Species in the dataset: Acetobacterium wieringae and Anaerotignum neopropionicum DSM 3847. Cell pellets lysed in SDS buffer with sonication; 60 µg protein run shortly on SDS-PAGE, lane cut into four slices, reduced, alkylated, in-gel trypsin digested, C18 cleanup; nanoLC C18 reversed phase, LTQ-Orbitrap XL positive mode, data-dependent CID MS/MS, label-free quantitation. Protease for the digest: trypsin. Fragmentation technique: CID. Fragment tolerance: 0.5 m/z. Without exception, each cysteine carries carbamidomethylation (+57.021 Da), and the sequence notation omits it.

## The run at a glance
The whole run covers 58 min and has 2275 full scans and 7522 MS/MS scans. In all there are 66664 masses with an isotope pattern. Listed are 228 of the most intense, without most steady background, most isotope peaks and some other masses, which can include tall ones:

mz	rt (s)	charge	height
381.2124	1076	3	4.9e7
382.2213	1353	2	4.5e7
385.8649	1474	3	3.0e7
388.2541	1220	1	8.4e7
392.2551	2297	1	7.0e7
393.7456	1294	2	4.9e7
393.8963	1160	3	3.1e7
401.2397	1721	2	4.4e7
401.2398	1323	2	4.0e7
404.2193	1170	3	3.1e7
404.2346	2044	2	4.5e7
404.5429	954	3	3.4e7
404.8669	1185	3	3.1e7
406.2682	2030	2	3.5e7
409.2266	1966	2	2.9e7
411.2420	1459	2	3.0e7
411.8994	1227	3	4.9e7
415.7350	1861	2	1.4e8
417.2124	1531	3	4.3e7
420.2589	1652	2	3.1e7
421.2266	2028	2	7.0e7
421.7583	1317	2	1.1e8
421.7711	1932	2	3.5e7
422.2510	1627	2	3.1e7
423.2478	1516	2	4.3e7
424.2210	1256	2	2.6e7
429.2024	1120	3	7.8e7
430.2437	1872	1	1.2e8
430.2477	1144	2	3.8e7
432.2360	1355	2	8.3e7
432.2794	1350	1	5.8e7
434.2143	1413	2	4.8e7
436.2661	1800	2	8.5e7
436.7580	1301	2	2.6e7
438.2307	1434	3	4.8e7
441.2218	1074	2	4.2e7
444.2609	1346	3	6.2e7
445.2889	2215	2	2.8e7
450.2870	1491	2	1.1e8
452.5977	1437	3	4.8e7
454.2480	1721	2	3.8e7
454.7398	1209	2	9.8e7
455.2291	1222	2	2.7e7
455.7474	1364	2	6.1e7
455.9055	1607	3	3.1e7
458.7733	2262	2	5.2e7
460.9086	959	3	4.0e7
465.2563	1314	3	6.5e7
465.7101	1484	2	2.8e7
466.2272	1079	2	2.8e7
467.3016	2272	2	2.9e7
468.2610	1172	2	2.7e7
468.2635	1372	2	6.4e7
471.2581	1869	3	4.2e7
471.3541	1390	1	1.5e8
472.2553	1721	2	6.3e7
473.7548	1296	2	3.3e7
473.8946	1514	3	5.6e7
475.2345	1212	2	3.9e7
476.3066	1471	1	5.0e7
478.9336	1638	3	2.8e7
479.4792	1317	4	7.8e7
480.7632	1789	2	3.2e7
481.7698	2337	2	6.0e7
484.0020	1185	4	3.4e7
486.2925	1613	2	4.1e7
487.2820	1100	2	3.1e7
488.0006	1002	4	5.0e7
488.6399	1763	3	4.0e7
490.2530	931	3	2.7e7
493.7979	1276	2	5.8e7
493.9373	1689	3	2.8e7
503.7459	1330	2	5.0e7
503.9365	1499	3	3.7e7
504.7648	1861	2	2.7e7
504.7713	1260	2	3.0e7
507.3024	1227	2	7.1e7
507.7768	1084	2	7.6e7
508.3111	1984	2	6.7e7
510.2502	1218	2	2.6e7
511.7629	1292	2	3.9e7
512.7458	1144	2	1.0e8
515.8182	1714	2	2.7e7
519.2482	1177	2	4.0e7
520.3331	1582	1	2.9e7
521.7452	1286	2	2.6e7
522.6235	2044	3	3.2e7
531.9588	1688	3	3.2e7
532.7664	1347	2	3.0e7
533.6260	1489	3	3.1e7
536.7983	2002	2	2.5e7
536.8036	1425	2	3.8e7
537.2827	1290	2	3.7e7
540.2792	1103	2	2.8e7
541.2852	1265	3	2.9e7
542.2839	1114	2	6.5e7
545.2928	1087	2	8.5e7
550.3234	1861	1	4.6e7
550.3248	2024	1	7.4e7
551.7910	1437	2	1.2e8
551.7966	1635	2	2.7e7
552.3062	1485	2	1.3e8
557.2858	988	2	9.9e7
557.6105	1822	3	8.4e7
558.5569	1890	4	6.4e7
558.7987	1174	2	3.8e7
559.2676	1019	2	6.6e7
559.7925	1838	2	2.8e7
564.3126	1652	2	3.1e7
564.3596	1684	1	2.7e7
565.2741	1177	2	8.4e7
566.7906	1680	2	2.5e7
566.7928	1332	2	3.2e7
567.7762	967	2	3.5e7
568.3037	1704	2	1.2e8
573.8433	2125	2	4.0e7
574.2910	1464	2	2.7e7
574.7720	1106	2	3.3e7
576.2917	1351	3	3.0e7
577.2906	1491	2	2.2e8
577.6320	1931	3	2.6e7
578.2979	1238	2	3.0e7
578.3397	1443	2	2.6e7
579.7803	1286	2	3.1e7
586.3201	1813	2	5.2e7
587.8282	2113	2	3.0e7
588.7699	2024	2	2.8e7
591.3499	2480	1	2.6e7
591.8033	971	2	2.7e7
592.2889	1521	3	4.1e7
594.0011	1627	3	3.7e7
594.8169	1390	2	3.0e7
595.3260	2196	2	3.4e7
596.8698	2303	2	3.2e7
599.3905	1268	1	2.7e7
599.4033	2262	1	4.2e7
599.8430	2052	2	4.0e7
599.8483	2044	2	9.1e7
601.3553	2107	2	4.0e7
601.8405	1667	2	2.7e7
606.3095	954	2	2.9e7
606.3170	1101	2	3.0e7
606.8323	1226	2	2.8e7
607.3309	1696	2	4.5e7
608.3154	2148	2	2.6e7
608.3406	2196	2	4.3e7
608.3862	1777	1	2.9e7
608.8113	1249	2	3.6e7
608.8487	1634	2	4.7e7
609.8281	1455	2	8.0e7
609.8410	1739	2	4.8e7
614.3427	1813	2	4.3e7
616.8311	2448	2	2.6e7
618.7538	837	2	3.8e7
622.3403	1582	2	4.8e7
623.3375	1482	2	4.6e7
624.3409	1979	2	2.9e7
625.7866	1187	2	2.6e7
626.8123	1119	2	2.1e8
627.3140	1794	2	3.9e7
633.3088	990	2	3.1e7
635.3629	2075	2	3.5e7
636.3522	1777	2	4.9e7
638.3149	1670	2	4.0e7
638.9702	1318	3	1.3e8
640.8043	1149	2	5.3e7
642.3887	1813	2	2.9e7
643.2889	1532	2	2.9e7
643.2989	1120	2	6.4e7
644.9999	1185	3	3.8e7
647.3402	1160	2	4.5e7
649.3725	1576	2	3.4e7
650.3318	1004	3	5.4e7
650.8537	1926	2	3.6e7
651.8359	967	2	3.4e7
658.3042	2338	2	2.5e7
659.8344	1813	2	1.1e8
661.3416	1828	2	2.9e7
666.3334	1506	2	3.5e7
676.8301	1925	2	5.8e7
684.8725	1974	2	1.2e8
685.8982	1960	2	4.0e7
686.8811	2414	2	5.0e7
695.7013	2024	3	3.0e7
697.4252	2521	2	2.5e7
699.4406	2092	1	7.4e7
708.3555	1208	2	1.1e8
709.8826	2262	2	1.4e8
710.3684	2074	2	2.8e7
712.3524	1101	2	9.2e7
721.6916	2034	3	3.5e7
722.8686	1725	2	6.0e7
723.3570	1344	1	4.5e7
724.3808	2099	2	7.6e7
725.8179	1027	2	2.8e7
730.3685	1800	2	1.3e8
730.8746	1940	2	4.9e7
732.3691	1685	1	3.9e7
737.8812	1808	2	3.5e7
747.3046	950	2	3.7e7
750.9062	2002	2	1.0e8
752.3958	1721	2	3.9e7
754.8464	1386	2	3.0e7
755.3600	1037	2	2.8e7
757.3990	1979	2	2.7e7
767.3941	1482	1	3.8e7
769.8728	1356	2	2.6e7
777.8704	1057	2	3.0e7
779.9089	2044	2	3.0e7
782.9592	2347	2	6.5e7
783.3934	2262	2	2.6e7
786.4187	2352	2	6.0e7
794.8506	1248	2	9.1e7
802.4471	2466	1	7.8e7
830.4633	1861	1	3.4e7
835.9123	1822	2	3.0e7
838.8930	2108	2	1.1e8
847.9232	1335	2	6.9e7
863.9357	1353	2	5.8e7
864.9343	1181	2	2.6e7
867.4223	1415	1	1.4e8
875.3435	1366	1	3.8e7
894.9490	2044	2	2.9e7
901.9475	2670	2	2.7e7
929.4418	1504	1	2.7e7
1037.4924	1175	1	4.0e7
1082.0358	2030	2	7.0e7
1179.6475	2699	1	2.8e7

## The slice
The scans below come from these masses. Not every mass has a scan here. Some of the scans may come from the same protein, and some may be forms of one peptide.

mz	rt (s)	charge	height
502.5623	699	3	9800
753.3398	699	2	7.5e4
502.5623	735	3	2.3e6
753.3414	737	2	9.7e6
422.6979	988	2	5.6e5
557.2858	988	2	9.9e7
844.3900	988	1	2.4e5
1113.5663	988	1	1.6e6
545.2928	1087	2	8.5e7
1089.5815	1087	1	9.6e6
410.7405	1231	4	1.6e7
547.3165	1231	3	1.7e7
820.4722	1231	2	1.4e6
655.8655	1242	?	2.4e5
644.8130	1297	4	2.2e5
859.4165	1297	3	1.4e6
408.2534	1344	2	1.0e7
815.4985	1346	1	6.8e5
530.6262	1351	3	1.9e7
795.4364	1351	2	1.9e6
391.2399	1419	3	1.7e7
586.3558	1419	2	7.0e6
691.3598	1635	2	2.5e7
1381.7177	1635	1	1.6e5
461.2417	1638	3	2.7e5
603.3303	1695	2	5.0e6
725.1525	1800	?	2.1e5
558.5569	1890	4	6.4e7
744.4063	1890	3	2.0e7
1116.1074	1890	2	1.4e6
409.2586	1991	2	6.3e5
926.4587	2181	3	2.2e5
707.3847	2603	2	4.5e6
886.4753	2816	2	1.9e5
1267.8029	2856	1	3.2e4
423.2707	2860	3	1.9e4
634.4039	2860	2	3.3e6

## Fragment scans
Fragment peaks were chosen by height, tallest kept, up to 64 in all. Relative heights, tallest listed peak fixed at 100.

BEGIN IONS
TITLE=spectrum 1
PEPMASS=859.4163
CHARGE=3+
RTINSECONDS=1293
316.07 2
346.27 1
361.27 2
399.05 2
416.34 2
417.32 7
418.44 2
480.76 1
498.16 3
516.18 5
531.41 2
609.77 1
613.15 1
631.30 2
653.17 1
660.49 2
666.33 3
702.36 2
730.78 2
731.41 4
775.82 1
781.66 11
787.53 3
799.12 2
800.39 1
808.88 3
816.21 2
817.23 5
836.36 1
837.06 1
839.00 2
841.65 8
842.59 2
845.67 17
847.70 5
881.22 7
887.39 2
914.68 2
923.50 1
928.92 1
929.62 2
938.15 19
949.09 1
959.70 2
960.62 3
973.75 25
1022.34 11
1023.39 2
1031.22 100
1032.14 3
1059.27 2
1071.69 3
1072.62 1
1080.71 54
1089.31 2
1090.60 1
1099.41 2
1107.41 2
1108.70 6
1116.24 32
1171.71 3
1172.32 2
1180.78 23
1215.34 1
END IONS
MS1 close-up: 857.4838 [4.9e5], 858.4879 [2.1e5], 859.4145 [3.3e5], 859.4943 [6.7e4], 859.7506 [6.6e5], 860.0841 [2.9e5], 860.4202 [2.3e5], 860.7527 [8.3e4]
Peaks accounted for: 399.05 (b4-H2O), 417.32 (b4), 418.44 (b4 isotope), 498.16 (b5-H2O), 516.18 (b5), 631.30 (b6), 666.33 (y12 2+), 702.36 (b7), 731.41 (y7), 781.66 (y14 2+), 787.53 (y23 3+), 808.88 (b16 2+), 817.23 (y15 2+), 841.65 (y8-H2O), 842.59 (y8-H2O isotope), 845.67 (y16 2+), 881.22 (y17 2+), 887.39 (b9), 938.15 (y18 2+), 960.62 (y9), 973.75 (y19 2+), 1022.34 (y20-H2O 2+ or y20-NH3 2+), 1031.22 (y20 2+), 1059.27 (b21 2+), 1080.71 (y21 2+), 1108.70 (b22 2+), 1116.24 (y22 2+), 1171.71 (y23-H2O 2+), 1180.78 (y23 2+)
Putative peptide: TDEAVDANAGATENKETQAEAVTLK
Chance of being right: 99%
Also possible: -
Protein: Lipoprotein (CLNEO_00350, A0A136WHT5, Anaerotignum neopropionicum)

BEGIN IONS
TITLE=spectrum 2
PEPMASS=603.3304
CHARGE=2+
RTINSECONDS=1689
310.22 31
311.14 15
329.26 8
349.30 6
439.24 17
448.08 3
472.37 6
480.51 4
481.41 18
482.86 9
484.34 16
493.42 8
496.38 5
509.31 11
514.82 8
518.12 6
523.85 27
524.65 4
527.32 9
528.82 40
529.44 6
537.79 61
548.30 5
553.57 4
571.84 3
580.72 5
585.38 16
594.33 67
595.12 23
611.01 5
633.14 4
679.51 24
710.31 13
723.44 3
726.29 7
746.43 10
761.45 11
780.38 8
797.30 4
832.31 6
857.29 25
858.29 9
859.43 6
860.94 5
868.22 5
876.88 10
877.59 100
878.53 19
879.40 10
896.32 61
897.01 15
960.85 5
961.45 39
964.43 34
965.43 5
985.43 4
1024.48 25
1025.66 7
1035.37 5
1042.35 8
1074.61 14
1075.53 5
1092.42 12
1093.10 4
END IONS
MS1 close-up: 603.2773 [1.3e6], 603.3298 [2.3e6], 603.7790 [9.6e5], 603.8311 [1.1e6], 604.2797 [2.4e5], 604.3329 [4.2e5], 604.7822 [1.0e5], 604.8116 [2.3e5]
Peaks accounted for: 329.26 (b4), 439.24 (y8 2+), 481.41 (b10 2+), 482.86 (y9 2+), 509.31 (b6-H2O), 527.32 (b6), 537.79 (b11 2+ or y11-H2O 2+), 594.33 (precursor-H2O 2+), 679.51 (y6), 761.45 (b8), 780.38 (y7), 832.31 (b9), 877.59 (y8), 878.53 (y8 isotope), 961.45 (b10), 964.43 (y9), 965.43 (y9 isotope), 1074.61 (b11), 1075.53 (b11 isotope), 1092.42 (y11)
Putative peptide: IGASPTPHAEIL
Chance of being right: 99%
Also possible: -
Protein: Lipoprotein (CLNEO_00350, A0A136WHT5, Anaerotignum neopropionicum)

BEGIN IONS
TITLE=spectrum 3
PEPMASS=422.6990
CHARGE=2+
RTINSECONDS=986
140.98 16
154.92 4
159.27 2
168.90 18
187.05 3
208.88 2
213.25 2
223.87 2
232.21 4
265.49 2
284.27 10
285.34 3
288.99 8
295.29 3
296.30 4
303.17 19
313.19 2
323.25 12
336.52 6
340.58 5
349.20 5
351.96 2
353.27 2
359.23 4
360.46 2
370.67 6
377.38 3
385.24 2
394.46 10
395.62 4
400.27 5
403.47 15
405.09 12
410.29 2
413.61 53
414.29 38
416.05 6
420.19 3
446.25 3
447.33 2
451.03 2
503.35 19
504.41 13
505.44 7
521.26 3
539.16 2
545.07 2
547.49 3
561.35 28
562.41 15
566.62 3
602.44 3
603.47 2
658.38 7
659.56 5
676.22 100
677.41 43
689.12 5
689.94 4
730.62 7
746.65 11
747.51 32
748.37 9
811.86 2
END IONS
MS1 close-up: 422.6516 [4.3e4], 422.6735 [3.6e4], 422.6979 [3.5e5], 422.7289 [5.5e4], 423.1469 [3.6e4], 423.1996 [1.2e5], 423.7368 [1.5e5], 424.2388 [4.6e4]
Peaks accounted for: 140.98 (a2), 168.90 (b2), 232.21 (y2), 284.27 (b3), 323.25 (b4-H2O), 403.47 (y4), 413.61 (precursor-H2O 2+), 561.35 (y6), 658.38 (y7-H2O), 676.22 (y7), 677.41 (y7 isotope), 747.51 (y8), 748.37 (y8 isotope)
Putative peptide: PADGTNGGR
Chance of being right: 99%
Also possible: -
Protein: Lipoprotein (CLNEO_00350, A0A136WHT5, Anaerotignum neopropionicum)

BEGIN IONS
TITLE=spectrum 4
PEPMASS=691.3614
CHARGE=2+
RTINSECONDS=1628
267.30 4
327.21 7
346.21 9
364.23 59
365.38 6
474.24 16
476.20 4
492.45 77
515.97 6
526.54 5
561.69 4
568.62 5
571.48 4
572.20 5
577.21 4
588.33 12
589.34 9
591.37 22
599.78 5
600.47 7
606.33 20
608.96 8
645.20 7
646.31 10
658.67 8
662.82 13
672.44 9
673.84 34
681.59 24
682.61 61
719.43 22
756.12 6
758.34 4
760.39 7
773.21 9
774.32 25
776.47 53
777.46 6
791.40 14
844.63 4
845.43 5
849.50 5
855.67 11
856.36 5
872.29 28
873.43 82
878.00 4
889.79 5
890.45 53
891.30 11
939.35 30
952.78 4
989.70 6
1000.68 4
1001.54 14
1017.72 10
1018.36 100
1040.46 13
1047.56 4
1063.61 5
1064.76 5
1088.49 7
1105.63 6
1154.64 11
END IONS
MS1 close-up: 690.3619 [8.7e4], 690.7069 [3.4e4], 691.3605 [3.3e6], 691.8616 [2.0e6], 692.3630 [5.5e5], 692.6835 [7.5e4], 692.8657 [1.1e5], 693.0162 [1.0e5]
Peaks accounted for: 267.30 (y2), 346.21 (y3-H2O), 364.23 (y3), 365.38 (y3 isotope), 474.24 (y4-H2O), 492.45 (y4), 588.33 (b5-H2O), 591.37 (y5), 606.33 (b5), 608.96 (b12 2+), 646.31 (b6-NH3), 682.61 (precursor-H2O 2+), 719.43 (y7), 774.32 (b8-NH3), 776.47 (y8), 777.46 (y8 isotope), 791.40 (b8), 873.43 (b9-NH3), 890.45 (b9), 891.30 (b9 isotope), 1000.68 (b10-H2O), 1001.54 (b10-NH3), 1040.46 (y10), 1154.64 (y11)
Putative peptide: INNTYGGAVKPTF
Chance of being right: 99%
Also possible: -
Protein: Lipoprotein (CLNEO_00350, A0A136WHT5, Anaerotignum neopropionicum)

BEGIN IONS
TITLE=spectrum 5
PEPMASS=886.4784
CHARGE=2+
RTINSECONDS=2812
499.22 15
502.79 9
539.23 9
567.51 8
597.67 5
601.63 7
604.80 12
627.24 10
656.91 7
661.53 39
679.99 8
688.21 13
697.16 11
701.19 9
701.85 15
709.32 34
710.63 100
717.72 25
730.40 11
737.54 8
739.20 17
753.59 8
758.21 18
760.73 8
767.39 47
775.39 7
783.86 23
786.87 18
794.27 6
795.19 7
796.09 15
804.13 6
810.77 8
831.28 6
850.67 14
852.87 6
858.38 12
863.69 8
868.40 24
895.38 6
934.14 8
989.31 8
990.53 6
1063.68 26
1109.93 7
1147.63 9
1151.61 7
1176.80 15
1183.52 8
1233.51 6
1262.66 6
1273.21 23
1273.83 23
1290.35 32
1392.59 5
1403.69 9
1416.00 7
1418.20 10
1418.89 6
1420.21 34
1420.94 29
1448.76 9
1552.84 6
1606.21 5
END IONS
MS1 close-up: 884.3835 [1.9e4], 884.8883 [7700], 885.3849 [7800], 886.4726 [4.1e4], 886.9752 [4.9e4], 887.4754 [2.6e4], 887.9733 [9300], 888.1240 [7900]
Peaks accounted for: none made
Putative peptide: no peptide assigned

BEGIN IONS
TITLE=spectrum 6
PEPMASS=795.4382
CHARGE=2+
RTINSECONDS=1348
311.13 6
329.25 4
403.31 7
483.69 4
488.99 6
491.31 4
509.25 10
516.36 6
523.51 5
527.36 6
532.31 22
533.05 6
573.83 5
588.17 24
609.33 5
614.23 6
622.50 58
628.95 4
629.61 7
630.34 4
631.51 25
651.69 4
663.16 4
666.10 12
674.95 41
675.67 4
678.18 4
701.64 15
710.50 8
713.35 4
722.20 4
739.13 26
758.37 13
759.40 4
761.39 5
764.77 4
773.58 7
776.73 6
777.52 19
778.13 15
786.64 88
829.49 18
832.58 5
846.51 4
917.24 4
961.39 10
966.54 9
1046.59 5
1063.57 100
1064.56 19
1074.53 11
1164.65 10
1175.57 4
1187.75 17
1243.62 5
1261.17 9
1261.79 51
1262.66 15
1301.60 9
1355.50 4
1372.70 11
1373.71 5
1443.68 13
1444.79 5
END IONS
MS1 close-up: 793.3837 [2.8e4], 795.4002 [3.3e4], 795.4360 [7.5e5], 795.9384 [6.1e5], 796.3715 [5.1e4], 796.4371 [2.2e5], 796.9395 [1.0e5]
Against scan 2, the neutral mass is about 384.22 Da heavier. Recurring here: that scan's b4, b6, b8, b10 and b11. Moved by the same mass, divided by the ion's charge: that scan's y6 to 1063.57 (y10 here), y7 to 1164.65 (y11 here), y8 to 1261.79 (y12 here), y8 2+ to 631.51 (y12 2+ here), y9 2+ to 674.95 (y13 2+ here).
Peaks accounted for: 311.13 (b4-H2O), 329.25 (b4), 403.31 (y4), 483.69 (y9 2+), 509.25 (b6-H2O), 516.36 (y5), 527.36 (b6), 532.31 (y10 2+), 573.83 (y11-H2O 2+), 622.50 (y12-H2O 2+), 631.51 (y12 2+), 674.95 (y13 2+), 710.50 (y14 2+), 739.13 (y15 2+), 758.37 (y7), 759.40 (y7 isotope), 761.39 (b8), 786.64 (precursor-H2O 2+), 829.49 (y8), 961.39 (b10), 966.54 (y9), 1063.57 (y10), 1064.56 (y10 isotope), 1074.53 (b11), 1164.65 (y11), 1187.75 (b12), 1243.62 (y12-H2O), 1261.79 (y12), 1262.66 (y12 isotope), 1301.60 (b13), 1372.70 (b14), 1373.71 (b14 isotope), 1443.68 (b15), 1444.79 (b15 isotope)
Putative peptide: IGASPTPHAEILNAAK
Chance of being right: 99%
Also possible: -
Protein: Lipoprotein (CLNEO_00350, A0A136WHT5, Anaerotignum neopropionicum)

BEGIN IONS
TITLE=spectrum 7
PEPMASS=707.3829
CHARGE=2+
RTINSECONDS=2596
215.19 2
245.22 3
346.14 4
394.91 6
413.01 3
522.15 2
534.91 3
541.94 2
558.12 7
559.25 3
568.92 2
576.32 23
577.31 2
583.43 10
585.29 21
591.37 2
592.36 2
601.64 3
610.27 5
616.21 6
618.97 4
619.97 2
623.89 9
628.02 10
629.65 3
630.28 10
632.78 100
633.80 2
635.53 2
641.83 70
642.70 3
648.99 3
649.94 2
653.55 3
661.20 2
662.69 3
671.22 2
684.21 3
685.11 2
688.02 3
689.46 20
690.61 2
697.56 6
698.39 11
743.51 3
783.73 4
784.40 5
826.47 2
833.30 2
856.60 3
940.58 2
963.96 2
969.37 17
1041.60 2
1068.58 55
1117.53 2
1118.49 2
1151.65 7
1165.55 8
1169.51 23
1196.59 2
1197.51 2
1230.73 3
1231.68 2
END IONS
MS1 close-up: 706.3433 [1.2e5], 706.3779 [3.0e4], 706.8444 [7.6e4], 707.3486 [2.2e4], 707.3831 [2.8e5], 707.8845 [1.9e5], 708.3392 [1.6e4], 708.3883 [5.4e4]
Peaks accounted for: 245.22 (y2), 346.14 (y3), 576.32 (b11-H2O 2+), 585.29 (b11 2+), 630.28 (b6), 632.78 (b12-H2O 2+), 641.83 (b12 2+), 698.39 (precursor-H2O 2+), 784.40 (y7), 969.37 (b9), 1068.58 (b10), 1151.65 (b11-H2O), 1169.51 (b11)
Putative peptide: AGDETRPELVTLL
Chance of being right: 99%
Also possible: -
Protein: Lipoprotein (CLNEO_00350, A0A136WHT5, Anaerotignum neopropionicum)

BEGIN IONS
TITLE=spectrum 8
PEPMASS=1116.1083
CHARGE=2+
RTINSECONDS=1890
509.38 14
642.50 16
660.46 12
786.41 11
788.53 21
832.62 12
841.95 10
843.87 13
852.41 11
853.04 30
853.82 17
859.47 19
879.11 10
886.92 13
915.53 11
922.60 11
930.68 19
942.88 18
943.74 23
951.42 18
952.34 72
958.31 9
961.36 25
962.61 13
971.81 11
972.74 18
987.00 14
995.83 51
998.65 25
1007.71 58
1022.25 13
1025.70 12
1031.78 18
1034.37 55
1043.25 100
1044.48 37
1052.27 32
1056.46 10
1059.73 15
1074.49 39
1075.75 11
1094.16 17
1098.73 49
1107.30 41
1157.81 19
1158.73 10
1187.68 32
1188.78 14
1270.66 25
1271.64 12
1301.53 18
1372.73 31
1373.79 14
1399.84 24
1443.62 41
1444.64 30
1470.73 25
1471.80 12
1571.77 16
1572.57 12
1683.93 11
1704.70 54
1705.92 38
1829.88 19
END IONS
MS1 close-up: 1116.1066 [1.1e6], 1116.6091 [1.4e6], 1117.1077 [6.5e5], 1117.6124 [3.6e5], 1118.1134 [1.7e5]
Against scan 6, this peptide measures about 641.34 Da heavier. Shared peaks include scan 6's b10, b11, b12, b13, b14 and b15. Shifted by that mass, divided by the ion's charge: scan 6's y5 to 1157.81 (y11 here), y7 to 1399.84 (y13 here), y8 to 1470.73 (y14 here), y10 to 1704.70 (y16 here), y10 2+ to 853.04 (y16 2+ here).
Peaks accounted for: 509.38 (b6-H2O), 660.46 (y6), 786.41 (b16 2+), 788.53 (y7), 853.04 (y16 2+), 859.47 (y8), 915.53 (b18 2+), 930.68 (y9), 952.34 (y18 2+), 961.36 (b10), 995.83 (y19 2+), 1007.71 (b20 2+), 1043.25 (b21 2+), 1056.46 (b11-H2O), 1059.73 (y21 2+), 1074.49 (b11), 1107.30 (precursor-H2O 2+), 1157.81 (y11), 1158.73 (y11 isotope), 1187.68 (b12), 1188.78 (b12 isotope), 1270.66 (y12), 1271.64 (y12 isotope), 1301.53 (b13), 1372.73 (b14), 1373.79 (b14 isotope), 1399.84 (y13), 1443.62 (b15), 1444.64 (b15 isotope), 1470.73 (y14), 1471.80 (y14 isotope), 1571.77 (b16), 1683.93 (b17-NH3), 1704.70 (y16), 1829.88 (b18)
Putative peptide: IGASPTPHAEILNAAKEELAAK
Chance of being right: 99%
Also possible: -
Protein: Lipoprotein (CLNEO_00350, A0A136WHT5, Anaerotignum neopropionicum)

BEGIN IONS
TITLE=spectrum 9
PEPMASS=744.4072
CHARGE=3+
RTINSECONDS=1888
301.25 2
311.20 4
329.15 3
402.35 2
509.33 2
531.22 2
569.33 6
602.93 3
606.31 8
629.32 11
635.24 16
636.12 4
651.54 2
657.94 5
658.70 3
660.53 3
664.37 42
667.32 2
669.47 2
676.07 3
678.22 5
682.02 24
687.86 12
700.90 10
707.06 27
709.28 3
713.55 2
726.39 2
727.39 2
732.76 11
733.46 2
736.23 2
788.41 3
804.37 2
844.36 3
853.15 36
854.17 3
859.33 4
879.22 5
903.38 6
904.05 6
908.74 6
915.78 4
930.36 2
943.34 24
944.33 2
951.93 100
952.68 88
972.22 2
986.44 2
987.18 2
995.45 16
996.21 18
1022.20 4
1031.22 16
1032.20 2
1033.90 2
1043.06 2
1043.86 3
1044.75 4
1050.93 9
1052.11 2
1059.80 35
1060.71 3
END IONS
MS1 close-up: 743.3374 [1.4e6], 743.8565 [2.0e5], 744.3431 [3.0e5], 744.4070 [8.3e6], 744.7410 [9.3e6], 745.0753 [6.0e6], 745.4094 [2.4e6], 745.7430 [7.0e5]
The same neutral mass as scan 8, at another charge and at about the same time. Recurring here: scan 8's b21 2+, y6, y7, y16 2+, y18 2+, y19 2+ and y21 2+.
Peaks accounted for: 311.20 (b4-H2O), 329.15 (b4), 402.35 (y4), 509.33 (b6-H2O), 606.31 (b7-H2O), 635.24 (y18 3+), 660.53 (y6), 664.37 (y19 3+), 687.86 (y20 3+), 707.06 (y21 3+), 788.41 (y7), 853.15 (y16 2+), 943.34 (b10-H2O or y18-H2O 2+), 951.93 (y18 2+), 995.45 (y19 2+), 1031.22 (y20 2+), 1043.06 (b21 2+), 1044.75 (y10), 1050.93 (y21-H2O 2+ or y21-NH3 2+), 1059.80 (y21 2+)
Putative peptide: IGASPTPHAEILNAAKEELAAK
Chance of being right: 99%
Also possible: -
Protein: Lipoprotein (CLNEO_00350, A0A136WHT5, Anaerotignum neopropionicum)

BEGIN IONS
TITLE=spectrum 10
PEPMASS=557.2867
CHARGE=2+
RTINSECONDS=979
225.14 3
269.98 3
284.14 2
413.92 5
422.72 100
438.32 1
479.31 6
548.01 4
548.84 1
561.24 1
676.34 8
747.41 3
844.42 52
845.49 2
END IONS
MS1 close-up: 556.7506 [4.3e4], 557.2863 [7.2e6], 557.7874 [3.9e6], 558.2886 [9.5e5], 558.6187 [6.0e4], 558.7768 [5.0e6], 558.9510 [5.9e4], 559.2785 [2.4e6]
Relative to scan 3, this peptide measures about 269.18 Da heavier. The two peak together, so the shorter may have broken off the longer in the ion source. Shared peaks include that scan's y7 and y8. Shifted by that mass: scan 3's b2 to 438.32 (b5 here).
Peaks accounted for: 413.92 (y9-H2O 2+), 422.72 (y9 2+), 438.32 (b5), 479.31 (y10 2+), 676.34 (y7), 747.41 (y8), 844.42 (y9), 845.49 (y9 isotope)
Putative peptide: VGIPADGTNGGR
Chance of being right: 90%
Also possible: -
Protein: Lipoprotein (CLNEO_00350, A0A136WHT5, Anaerotignum neopropionicum)

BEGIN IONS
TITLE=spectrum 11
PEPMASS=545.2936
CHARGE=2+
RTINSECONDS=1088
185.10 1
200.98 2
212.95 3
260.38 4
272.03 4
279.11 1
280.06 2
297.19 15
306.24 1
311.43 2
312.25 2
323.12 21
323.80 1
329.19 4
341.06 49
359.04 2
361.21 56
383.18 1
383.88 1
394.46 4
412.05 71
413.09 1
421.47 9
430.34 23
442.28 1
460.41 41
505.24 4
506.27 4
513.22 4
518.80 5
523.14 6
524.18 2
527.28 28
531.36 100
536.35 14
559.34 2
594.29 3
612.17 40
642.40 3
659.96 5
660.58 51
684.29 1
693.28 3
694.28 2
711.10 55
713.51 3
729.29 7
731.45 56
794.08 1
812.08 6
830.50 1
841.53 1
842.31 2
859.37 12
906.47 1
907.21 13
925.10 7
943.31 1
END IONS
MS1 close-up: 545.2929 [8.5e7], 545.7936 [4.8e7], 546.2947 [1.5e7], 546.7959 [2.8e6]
Peaks accounted for: 212.95 (b2-H2O), 260.38 (y2), 341.06 (b3-H2O), 361.21 (y3), 412.05 (b4-H2O), 421.47 (y8-H2O 2+), 430.34 (b4 or y8 2+), 460.41 (y4), 513.22 (y5-H2O), 531.36 (y5), 536.35 (precursor-H2O 2+), 642.40 (y6-H2O), 660.58 (y6), 713.51 (y7-H2O), 729.29 (b7), 731.45 (y7), 859.37 (y8)
Putative peptide: ETQAEAVTLK
Chance of being right: 99%
Also possible: -
Protein: Lipoprotein (CLNEO_00350, A0A136WHT5, Anaerotignum neopropionicum)

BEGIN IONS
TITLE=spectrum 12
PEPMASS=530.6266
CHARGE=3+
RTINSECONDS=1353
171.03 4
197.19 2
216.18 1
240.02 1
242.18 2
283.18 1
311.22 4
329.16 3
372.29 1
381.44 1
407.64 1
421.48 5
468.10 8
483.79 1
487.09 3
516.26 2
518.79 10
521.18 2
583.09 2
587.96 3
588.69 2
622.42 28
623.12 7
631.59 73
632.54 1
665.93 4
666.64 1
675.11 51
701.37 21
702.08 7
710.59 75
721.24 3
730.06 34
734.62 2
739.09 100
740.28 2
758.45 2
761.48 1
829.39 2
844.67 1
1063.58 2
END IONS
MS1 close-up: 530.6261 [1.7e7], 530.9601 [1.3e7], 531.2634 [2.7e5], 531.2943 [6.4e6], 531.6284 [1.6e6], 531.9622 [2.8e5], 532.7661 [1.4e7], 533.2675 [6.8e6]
Same neutral mass as scan 6, at another charge and at about the same time. Recurring here: scan 6's b4, y10, y12 2+, y13 2+, y14 2+ and y15 2+.
Peaks accounted for: 171.03 (b2), 311.22 (b4-H2O), 329.16 (b4), 421.48 (y12 3+), 468.10 (y14-H2O 3+), 583.09 (y11 2+), 622.42 (y12-H2O 2+), 631.59 (y12 2+), 665.93 (y13-H2O 2+), 675.11 (y13 2+), 701.37 (y14-H2O 2+), 710.59 (y14 2+), 730.06 (y15-H2O 2+), 739.09 (y15 2+), 1063.58 (y10)
Putative peptide: IGASPTPHAEILNAAK
Chance of being right: 99%
Also possible: -
Protein: Lipoprotein (CLNEO_00350, A0A136WHT5, Anaerotignum neopropionicum)

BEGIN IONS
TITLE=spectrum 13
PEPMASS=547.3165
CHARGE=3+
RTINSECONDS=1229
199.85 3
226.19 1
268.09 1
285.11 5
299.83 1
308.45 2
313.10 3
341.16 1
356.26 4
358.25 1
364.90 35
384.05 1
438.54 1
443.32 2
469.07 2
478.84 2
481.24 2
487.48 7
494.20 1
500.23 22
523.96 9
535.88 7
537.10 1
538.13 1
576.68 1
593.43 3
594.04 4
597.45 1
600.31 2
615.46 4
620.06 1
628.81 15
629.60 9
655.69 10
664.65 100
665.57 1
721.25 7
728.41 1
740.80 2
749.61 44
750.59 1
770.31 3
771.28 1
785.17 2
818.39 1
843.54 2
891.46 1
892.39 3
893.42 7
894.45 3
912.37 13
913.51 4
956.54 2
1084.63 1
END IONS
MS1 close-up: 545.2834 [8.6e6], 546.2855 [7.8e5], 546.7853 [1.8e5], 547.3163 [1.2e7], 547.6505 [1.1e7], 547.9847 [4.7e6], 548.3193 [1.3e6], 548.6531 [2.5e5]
Peaks accounted for: 285.11 (a4), 313.10 (b4), 364.90 (y6 2+), 443.32 (y12 3+), 478.84 (y8 2+), 500.23 (y14 3+), 523.96 (y15 3+), 593.43 (y10 2+), 615.46 (y5), 628.81 (y11 2+), 655.69 (y12-H2O 2+ or y12-NH3 2+), 664.65 (y12 2+), 721.25 (y13 2+), 749.61 (y14 2+), 785.17 (y15 2+), 912.37 (b10), 913.51 (b10 isotope), 956.54 (y8)
Putative peptide: AAGIAATKLDIKENPK
Chance of being right: 99%
Also possible: -
Protein: Lipoprotein (CLNEO_00350, A0A136WHT5, Anaerotignum neopropionicum)

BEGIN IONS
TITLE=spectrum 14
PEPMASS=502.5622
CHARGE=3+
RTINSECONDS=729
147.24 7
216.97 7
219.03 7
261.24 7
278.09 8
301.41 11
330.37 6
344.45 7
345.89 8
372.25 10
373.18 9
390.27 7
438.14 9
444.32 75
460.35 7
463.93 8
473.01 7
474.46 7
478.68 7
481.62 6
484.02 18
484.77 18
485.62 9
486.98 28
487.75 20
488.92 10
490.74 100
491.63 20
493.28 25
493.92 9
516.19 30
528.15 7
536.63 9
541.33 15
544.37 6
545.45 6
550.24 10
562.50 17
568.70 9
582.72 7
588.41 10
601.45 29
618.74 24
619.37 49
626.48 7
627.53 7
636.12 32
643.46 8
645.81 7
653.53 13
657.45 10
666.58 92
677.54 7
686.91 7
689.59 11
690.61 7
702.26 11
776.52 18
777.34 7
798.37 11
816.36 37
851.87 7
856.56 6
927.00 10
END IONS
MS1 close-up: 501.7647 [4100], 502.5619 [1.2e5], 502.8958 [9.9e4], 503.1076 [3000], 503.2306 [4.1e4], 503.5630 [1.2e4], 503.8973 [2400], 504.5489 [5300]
Relative to scan 1, this peptide measures about 1070.56 Da lighter. Recurring here: that scan's b5 and b7. Shifted by that mass, divided by the ion's charge: scan 1's y17 2+ to 345.89 (y7 2+ here), y19 2+ to 438.14 (y9 2+ here).
Peaks accounted for: 147.24 (y1), 216.97 (b2), 261.24 (y2), 345.89 (y7 2+), 372.25 (y3-H2O), 390.27 (y3), 438.14 (y9 2+), 444.32 (b9 2+), 463.93 (b10-H2O 2+), 486.98 (y10-H2O 2+), 516.19 (b5), 544.37 (y5-H2O), 562.50 (y5), 619.37 (y6), 702.26 (b7), 798.37 (b8-H2O), 816.36 (b8)
Putative peptide: TDEAVDANAGATENK
Chance of being right: 99%
Also possible: -
Protein: Lipoprotein (CLNEO_00350, A0A136WHT5, Anaerotignum neopropionicum)

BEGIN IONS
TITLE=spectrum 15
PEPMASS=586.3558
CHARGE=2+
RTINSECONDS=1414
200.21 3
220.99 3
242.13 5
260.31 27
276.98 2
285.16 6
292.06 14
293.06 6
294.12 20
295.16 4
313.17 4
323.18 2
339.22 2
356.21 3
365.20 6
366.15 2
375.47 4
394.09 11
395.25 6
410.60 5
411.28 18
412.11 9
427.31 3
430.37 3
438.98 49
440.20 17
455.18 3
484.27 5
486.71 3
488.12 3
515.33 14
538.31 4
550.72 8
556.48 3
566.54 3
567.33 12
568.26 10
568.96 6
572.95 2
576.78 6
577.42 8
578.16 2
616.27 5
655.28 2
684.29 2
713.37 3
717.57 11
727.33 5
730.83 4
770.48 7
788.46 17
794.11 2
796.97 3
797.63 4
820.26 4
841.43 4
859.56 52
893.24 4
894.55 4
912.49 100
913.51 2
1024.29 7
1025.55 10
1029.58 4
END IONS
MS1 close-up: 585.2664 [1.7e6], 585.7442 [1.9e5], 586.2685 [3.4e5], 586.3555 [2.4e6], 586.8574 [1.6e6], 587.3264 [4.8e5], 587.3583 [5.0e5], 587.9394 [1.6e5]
Compared with scan 13, the neutral mass is about 468.23 Da lighter. The peaks in common include scan 13's b4 and b10. Shifted by that mass, divided by the ion's charge: scan 13's y12 2+ to 430.37 (y8 2+ here), y14 2+ to 515.33 (y10 2+ here).
Peaks accounted for: 200.21 (b3), 260.31 (y2), 285.16 (a4), 313.17 (b4), 356.21 (a5), 427.31 (a6), 430.37 (y8 2+), 455.18 (b6), 515.33 (y10 2+), 538.31 (b7-H2O), 616.27 (y5), 717.57 (y6), 770.48 (y7-H2O), 788.46 (y7), 797.63 (b9), 841.43 (y8-H2O), 859.56 (y8), 894.55 (b10-H2O), 912.49 (b10), 913.51 (b10 isotope), 1025.55 (b11), 1029.58 (y10)
Putative peptide: AAGIAATKLDIK
Chance of being right: 99%
Also possible: -
Protein: Lipoprotein (CLNEO_00350, A0A136WHT5, Anaerotignum neopropionicum)

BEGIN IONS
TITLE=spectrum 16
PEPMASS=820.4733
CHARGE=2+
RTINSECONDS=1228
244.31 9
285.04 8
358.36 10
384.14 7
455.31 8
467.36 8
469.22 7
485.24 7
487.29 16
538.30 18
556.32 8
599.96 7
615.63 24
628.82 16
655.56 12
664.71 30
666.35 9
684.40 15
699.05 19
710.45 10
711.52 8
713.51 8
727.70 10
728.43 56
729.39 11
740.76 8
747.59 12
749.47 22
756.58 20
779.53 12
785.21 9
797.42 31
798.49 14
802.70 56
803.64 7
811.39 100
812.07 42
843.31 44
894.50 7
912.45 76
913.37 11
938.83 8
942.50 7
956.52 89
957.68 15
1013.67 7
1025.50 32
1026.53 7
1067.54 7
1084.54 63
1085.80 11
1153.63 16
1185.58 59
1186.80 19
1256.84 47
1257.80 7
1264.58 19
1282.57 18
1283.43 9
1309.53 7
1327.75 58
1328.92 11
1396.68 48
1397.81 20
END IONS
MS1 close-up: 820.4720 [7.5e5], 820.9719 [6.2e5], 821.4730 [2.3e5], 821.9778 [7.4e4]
The same neutral mass as scan 13, in a different charge state and at about the same time. Recurring here: scan 13's b10, y8, y11 2+, y12 2+, y14 2+ and y15 2+.
Peaks accounted for: 285.04 (a4), 384.14 (b5), 455.31 (b6), 469.22 (y4-H2O), 487.29 (y4), 538.30 (b7-H2O), 556.32 (b7), 628.82 (y11 2+), 664.71 (y12 2+), 666.35 (b8-H2O), 684.40 (b8), 699.05 (b14 2+), 710.45 (y6-H2O), 728.43 (y6), 729.39 (y6 isotope), 747.59 (b15 2+), 749.47 (y14 2+), 785.21 (y15 2+), 797.42 (b9), 798.49 (b9 isotope), 811.39 (precursor-H2O 2+), 843.31 (y7), 894.50 (b10-H2O), 912.45 (b10), 913.37 (b10 isotope), 956.52 (y8), 957.68 (y8 isotope), 1025.50 (b11), 1026.53 (b11 isotope), 1067.54 (y9-NH3), 1084.54 (y9), 1153.63 (b12), 1185.58 (y10), 1256.84 (y11), 1257.80 (y11 isotope), 1264.58 (b13-H2O), 1282.57 (b13), 1283.43 (b13 isotope), 1327.75 (y12), 1328.92 (y12 isotope), 1396.68 (b14), 1397.81 (b14 isotope)
Putative peptide: AAGIAATKLDIKENPK
Chance of being right: 99%
Also possible: -
Protein: Lipoprotein (CLNEO_00350, A0A136WHT5, Anaerotignum neopropionicum)

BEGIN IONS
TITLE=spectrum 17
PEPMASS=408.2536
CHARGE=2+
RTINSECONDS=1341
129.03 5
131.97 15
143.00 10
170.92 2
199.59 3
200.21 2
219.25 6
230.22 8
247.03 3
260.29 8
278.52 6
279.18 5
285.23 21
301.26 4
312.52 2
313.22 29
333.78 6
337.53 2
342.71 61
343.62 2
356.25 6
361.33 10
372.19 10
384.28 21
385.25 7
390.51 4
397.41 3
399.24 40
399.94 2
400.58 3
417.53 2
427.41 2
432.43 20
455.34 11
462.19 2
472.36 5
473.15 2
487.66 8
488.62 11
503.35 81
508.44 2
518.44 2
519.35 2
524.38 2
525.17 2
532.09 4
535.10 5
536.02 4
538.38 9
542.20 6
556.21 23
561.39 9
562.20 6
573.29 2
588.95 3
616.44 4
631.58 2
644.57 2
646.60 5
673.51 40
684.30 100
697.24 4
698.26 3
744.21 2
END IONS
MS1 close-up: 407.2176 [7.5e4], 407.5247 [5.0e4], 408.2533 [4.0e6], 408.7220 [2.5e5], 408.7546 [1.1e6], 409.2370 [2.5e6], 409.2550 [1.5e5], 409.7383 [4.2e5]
Relative to scan 15, this peptide measures about 356.20 Da lighter. Shared peaks include scan 15's b4 and b6. Moved by the same mass: scan 15's b10 to 556.21 (b7 here), y5 to 260.29 (y2 here), y6 to 361.33 (y3 here), y7 to 432.43 (y4 here), y8 to 503.35 (y5 here).
Peaks accounted for: 143.00 (b2), 260.29 (y2), 285.23 (a4), 313.22 (b4), 342.71 (b8 2+), 356.25 (a5), 361.33 (y3), 384.28 (b5), 385.25 (b5 isotope), 399.24 (precursor-H2O 2+), 432.43 (y4), 455.34 (b6), 503.35 (y5), 538.38 (b7-H2O), 556.21 (b7), 616.44 (y6), 673.51 (y7), 684.30 (b8)
Putative peptide: AAGIAATKL
Chance of being right: 99%
Also possible: -
Protein: Lipoprotein (CLNEO_00350, A0A136WHT5, Anaerotignum neopropionicum)

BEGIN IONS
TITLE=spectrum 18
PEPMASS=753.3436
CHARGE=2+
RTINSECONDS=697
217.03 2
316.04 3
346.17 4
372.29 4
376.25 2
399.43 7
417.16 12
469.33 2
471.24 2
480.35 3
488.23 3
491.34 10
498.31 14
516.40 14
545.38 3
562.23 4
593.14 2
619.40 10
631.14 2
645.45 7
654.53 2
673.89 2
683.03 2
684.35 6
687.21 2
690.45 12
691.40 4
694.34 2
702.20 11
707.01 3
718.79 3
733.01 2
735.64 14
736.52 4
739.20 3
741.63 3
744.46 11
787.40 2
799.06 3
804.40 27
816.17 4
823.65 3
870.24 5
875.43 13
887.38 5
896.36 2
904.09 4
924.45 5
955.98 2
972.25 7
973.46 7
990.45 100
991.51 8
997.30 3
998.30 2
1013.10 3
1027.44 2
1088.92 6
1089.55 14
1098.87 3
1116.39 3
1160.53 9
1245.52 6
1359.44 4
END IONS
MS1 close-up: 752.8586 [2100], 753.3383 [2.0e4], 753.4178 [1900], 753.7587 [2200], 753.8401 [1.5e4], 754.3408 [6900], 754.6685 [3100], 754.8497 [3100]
Same neutral mass as scan 14, in a different charge state. Shared peaks include scan 14's b2, b5, b7, y5 and y6.
Peaks accounted for: 217.03 (b2), 346.17 (b3), 372.29 (y3-H2O), 417.16 (b4), 488.23 (a5), 491.34 (y4), 498.31 (b5-H2O), 516.40 (b5), 562.23 (y5), 619.40 (y6), 631.14 (b6), 645.45 (y13 2+), 684.35 (b7-H2O), 690.45 (y7), 691.40 (y7 isotope), 702.20 (b7), 744.46 (precursor-H2O 2+), 787.40 (y8-NH3), 804.40 (y8), 875.43 (y9), 887.38 (b9), 973.46 (y10-NH3), 990.45 (y10), 991.51 (y10 isotope), 1089.55 (y11), 1116.39 (b12), 1160.53 (y12), 1245.52 (b13), 1359.44 (b14)
Putative peptide: TDEAVDANAGATENK
Chance of being right: 99%
Also possible: -
Protein: Lipoprotein (CLNEO_00350, A0A136WHT5, Anaerotignum neopropionicum)

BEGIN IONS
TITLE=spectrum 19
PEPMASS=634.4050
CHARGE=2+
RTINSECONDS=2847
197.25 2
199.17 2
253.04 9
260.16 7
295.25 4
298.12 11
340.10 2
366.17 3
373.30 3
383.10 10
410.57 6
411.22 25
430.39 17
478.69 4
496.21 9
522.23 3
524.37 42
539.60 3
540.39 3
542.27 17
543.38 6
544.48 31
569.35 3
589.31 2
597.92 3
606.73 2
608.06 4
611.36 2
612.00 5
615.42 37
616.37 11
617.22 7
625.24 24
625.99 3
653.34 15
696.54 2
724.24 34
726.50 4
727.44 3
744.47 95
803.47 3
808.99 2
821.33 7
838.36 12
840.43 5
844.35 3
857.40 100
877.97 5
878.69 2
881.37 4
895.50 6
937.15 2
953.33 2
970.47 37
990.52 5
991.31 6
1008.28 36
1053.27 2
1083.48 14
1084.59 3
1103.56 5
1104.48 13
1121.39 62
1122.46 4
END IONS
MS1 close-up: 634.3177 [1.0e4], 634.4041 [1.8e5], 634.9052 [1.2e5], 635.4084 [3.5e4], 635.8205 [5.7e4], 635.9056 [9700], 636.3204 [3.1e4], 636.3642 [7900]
Peaks accounted for: 260.16 (y2), 298.12 (b3), 373.30 (y3), 383.10 (a4), 411.22 (b4), 430.39 (y4), 496.21 (a5), 524.37 (b5), 542.27 (y10 2+), 544.48 (y5), 615.42 (y6), 616.37 (y6 isotope), 625.24 (precursor-H2O 2+), 653.34 (b6), 724.24 (b7), 744.47 (y7), 821.33 (b8-NH3), 838.36 (b8), 840.43 (y8-NH3), 857.40 (y8), 895.50 (b9), 970.47 (y9), 990.52 (b10-H2O), 1008.28 (b10), 1083.48 (y10), 1084.59 (y10 isotope), 1103.56 (b11-H2O), 1104.48 (b11-NH3), 1121.39 (b11), 1122.46 (b11 isotope)
Putative peptide: ALLLLEANGLIK
Chance of being right: 99%
Also possible: -
Protein: Lipoprotein (CLNEO_00350, A0A136WHT5, Anaerotignum neopropionicum)

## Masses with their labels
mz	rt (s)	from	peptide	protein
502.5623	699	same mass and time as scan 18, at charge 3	TDEAVDANAGATENK	Lipoprotein (A0A136WHT5)
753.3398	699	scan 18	TDEAVDANAGATENK	Lipoprotein (A0A136WHT5)
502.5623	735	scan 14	TDEAVDANAGATENK	Lipoprotein (A0A136WHT5)
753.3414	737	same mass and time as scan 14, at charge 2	TDEAVDANAGATENK	Lipoprotein (A0A136WHT5)
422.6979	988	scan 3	PADGTNGGR	Lipoprotein (A0A136WHT5)
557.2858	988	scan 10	VGIPADGTNGGR	Lipoprotein (A0A136WHT5)
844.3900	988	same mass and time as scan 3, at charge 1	PADGTNGGR	Lipoprotein (A0A136WHT5)
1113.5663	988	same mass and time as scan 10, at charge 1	VGIPADGTNGGR	Lipoprotein (A0A136WHT5)
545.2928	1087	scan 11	ETQAEAVTLK	Lipoprotein (A0A136WHT5)
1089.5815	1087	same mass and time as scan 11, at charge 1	ETQAEAVTLK	Lipoprotein (A0A136WHT5)
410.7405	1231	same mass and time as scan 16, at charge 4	AAGIAATKLDIKENPK	Lipoprotein (A0A136WHT5)
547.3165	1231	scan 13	AAGIAATKLDIKENPK	Lipoprotein (A0A136WHT5)
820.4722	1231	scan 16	AAGIAATKLDIKENPK	Lipoprotein (A0A136WHT5)
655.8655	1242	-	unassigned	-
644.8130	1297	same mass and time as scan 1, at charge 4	TDEAVDANAGATENKETQAEAVTLK	Lipoprotein (A0A136WHT5)
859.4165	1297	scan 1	TDEAVDANAGATENKETQAEAVTLK	Lipoprotein (A0A136WHT5)
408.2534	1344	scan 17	AAGIAATKL	Lipoprotein (A0A136WHT5)
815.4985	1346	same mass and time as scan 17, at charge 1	AAGIAATKL	Lipoprotein (A0A136WHT5)
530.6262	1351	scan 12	IGASPTPHAEILNAAK	Lipoprotein (A0A136WHT5)
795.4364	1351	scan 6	IGASPTPHAEILNAAK	Lipoprotein (A0A136WHT5)
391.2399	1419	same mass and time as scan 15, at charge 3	AAGIAATKLDIK	Lipoprotein (A0A136WHT5)
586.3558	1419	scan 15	AAGIAATKLDIK	Lipoprotein (A0A136WHT5)
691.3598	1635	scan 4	INNTYGGAVKPTF	Lipoprotein (A0A136WHT5)
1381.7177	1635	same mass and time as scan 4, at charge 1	INNTYGGAVKPTF	Lipoprotein (A0A136WHT5)
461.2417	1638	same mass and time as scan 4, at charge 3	INNTYGGAVKPTF	Lipoprotein (A0A136WHT5)
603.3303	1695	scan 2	IGASPTPHAEIL	Lipoprotein (A0A136WHT5)
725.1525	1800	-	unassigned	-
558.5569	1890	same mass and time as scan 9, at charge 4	IGASPTPHAEILNAAKEELAAK	Lipoprotein (A0A136WHT5)
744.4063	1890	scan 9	IGASPTPHAEILNAAKEELAAK	Lipoprotein (A0A136WHT5)
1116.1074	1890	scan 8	IGASPTPHAEILNAAKEELAAK	Lipoprotein (A0A136WHT5)
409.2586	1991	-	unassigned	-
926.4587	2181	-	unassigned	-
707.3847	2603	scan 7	AGDETRPELVTLL	Lipoprotein (A0A136WHT5)
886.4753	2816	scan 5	unassigned	-
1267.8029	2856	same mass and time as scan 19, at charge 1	ALLLLEANGLIK	Lipoprotein (A0A136WHT5)
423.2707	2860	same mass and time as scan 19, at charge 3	ALLLLEANGLIK	Lipoprotein (A0A136WHT5)
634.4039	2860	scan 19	ALLLLEANGLIK	Lipoprotein (A0A136WHT5)

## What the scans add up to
- Scans 1, 2, 3, 4, 6, 7, 8, 9, 10, 11, 12, 13, 14, 15, 16, 17, 18 and 19: 14 peptides of Lipoprotein (CLNEO_00350, A0A136WHT5, Anaerotignum neopropionicum). These scans cover residues 24-70, 146-169, 173-188, 249-261 and 273-285 of its 285 residues.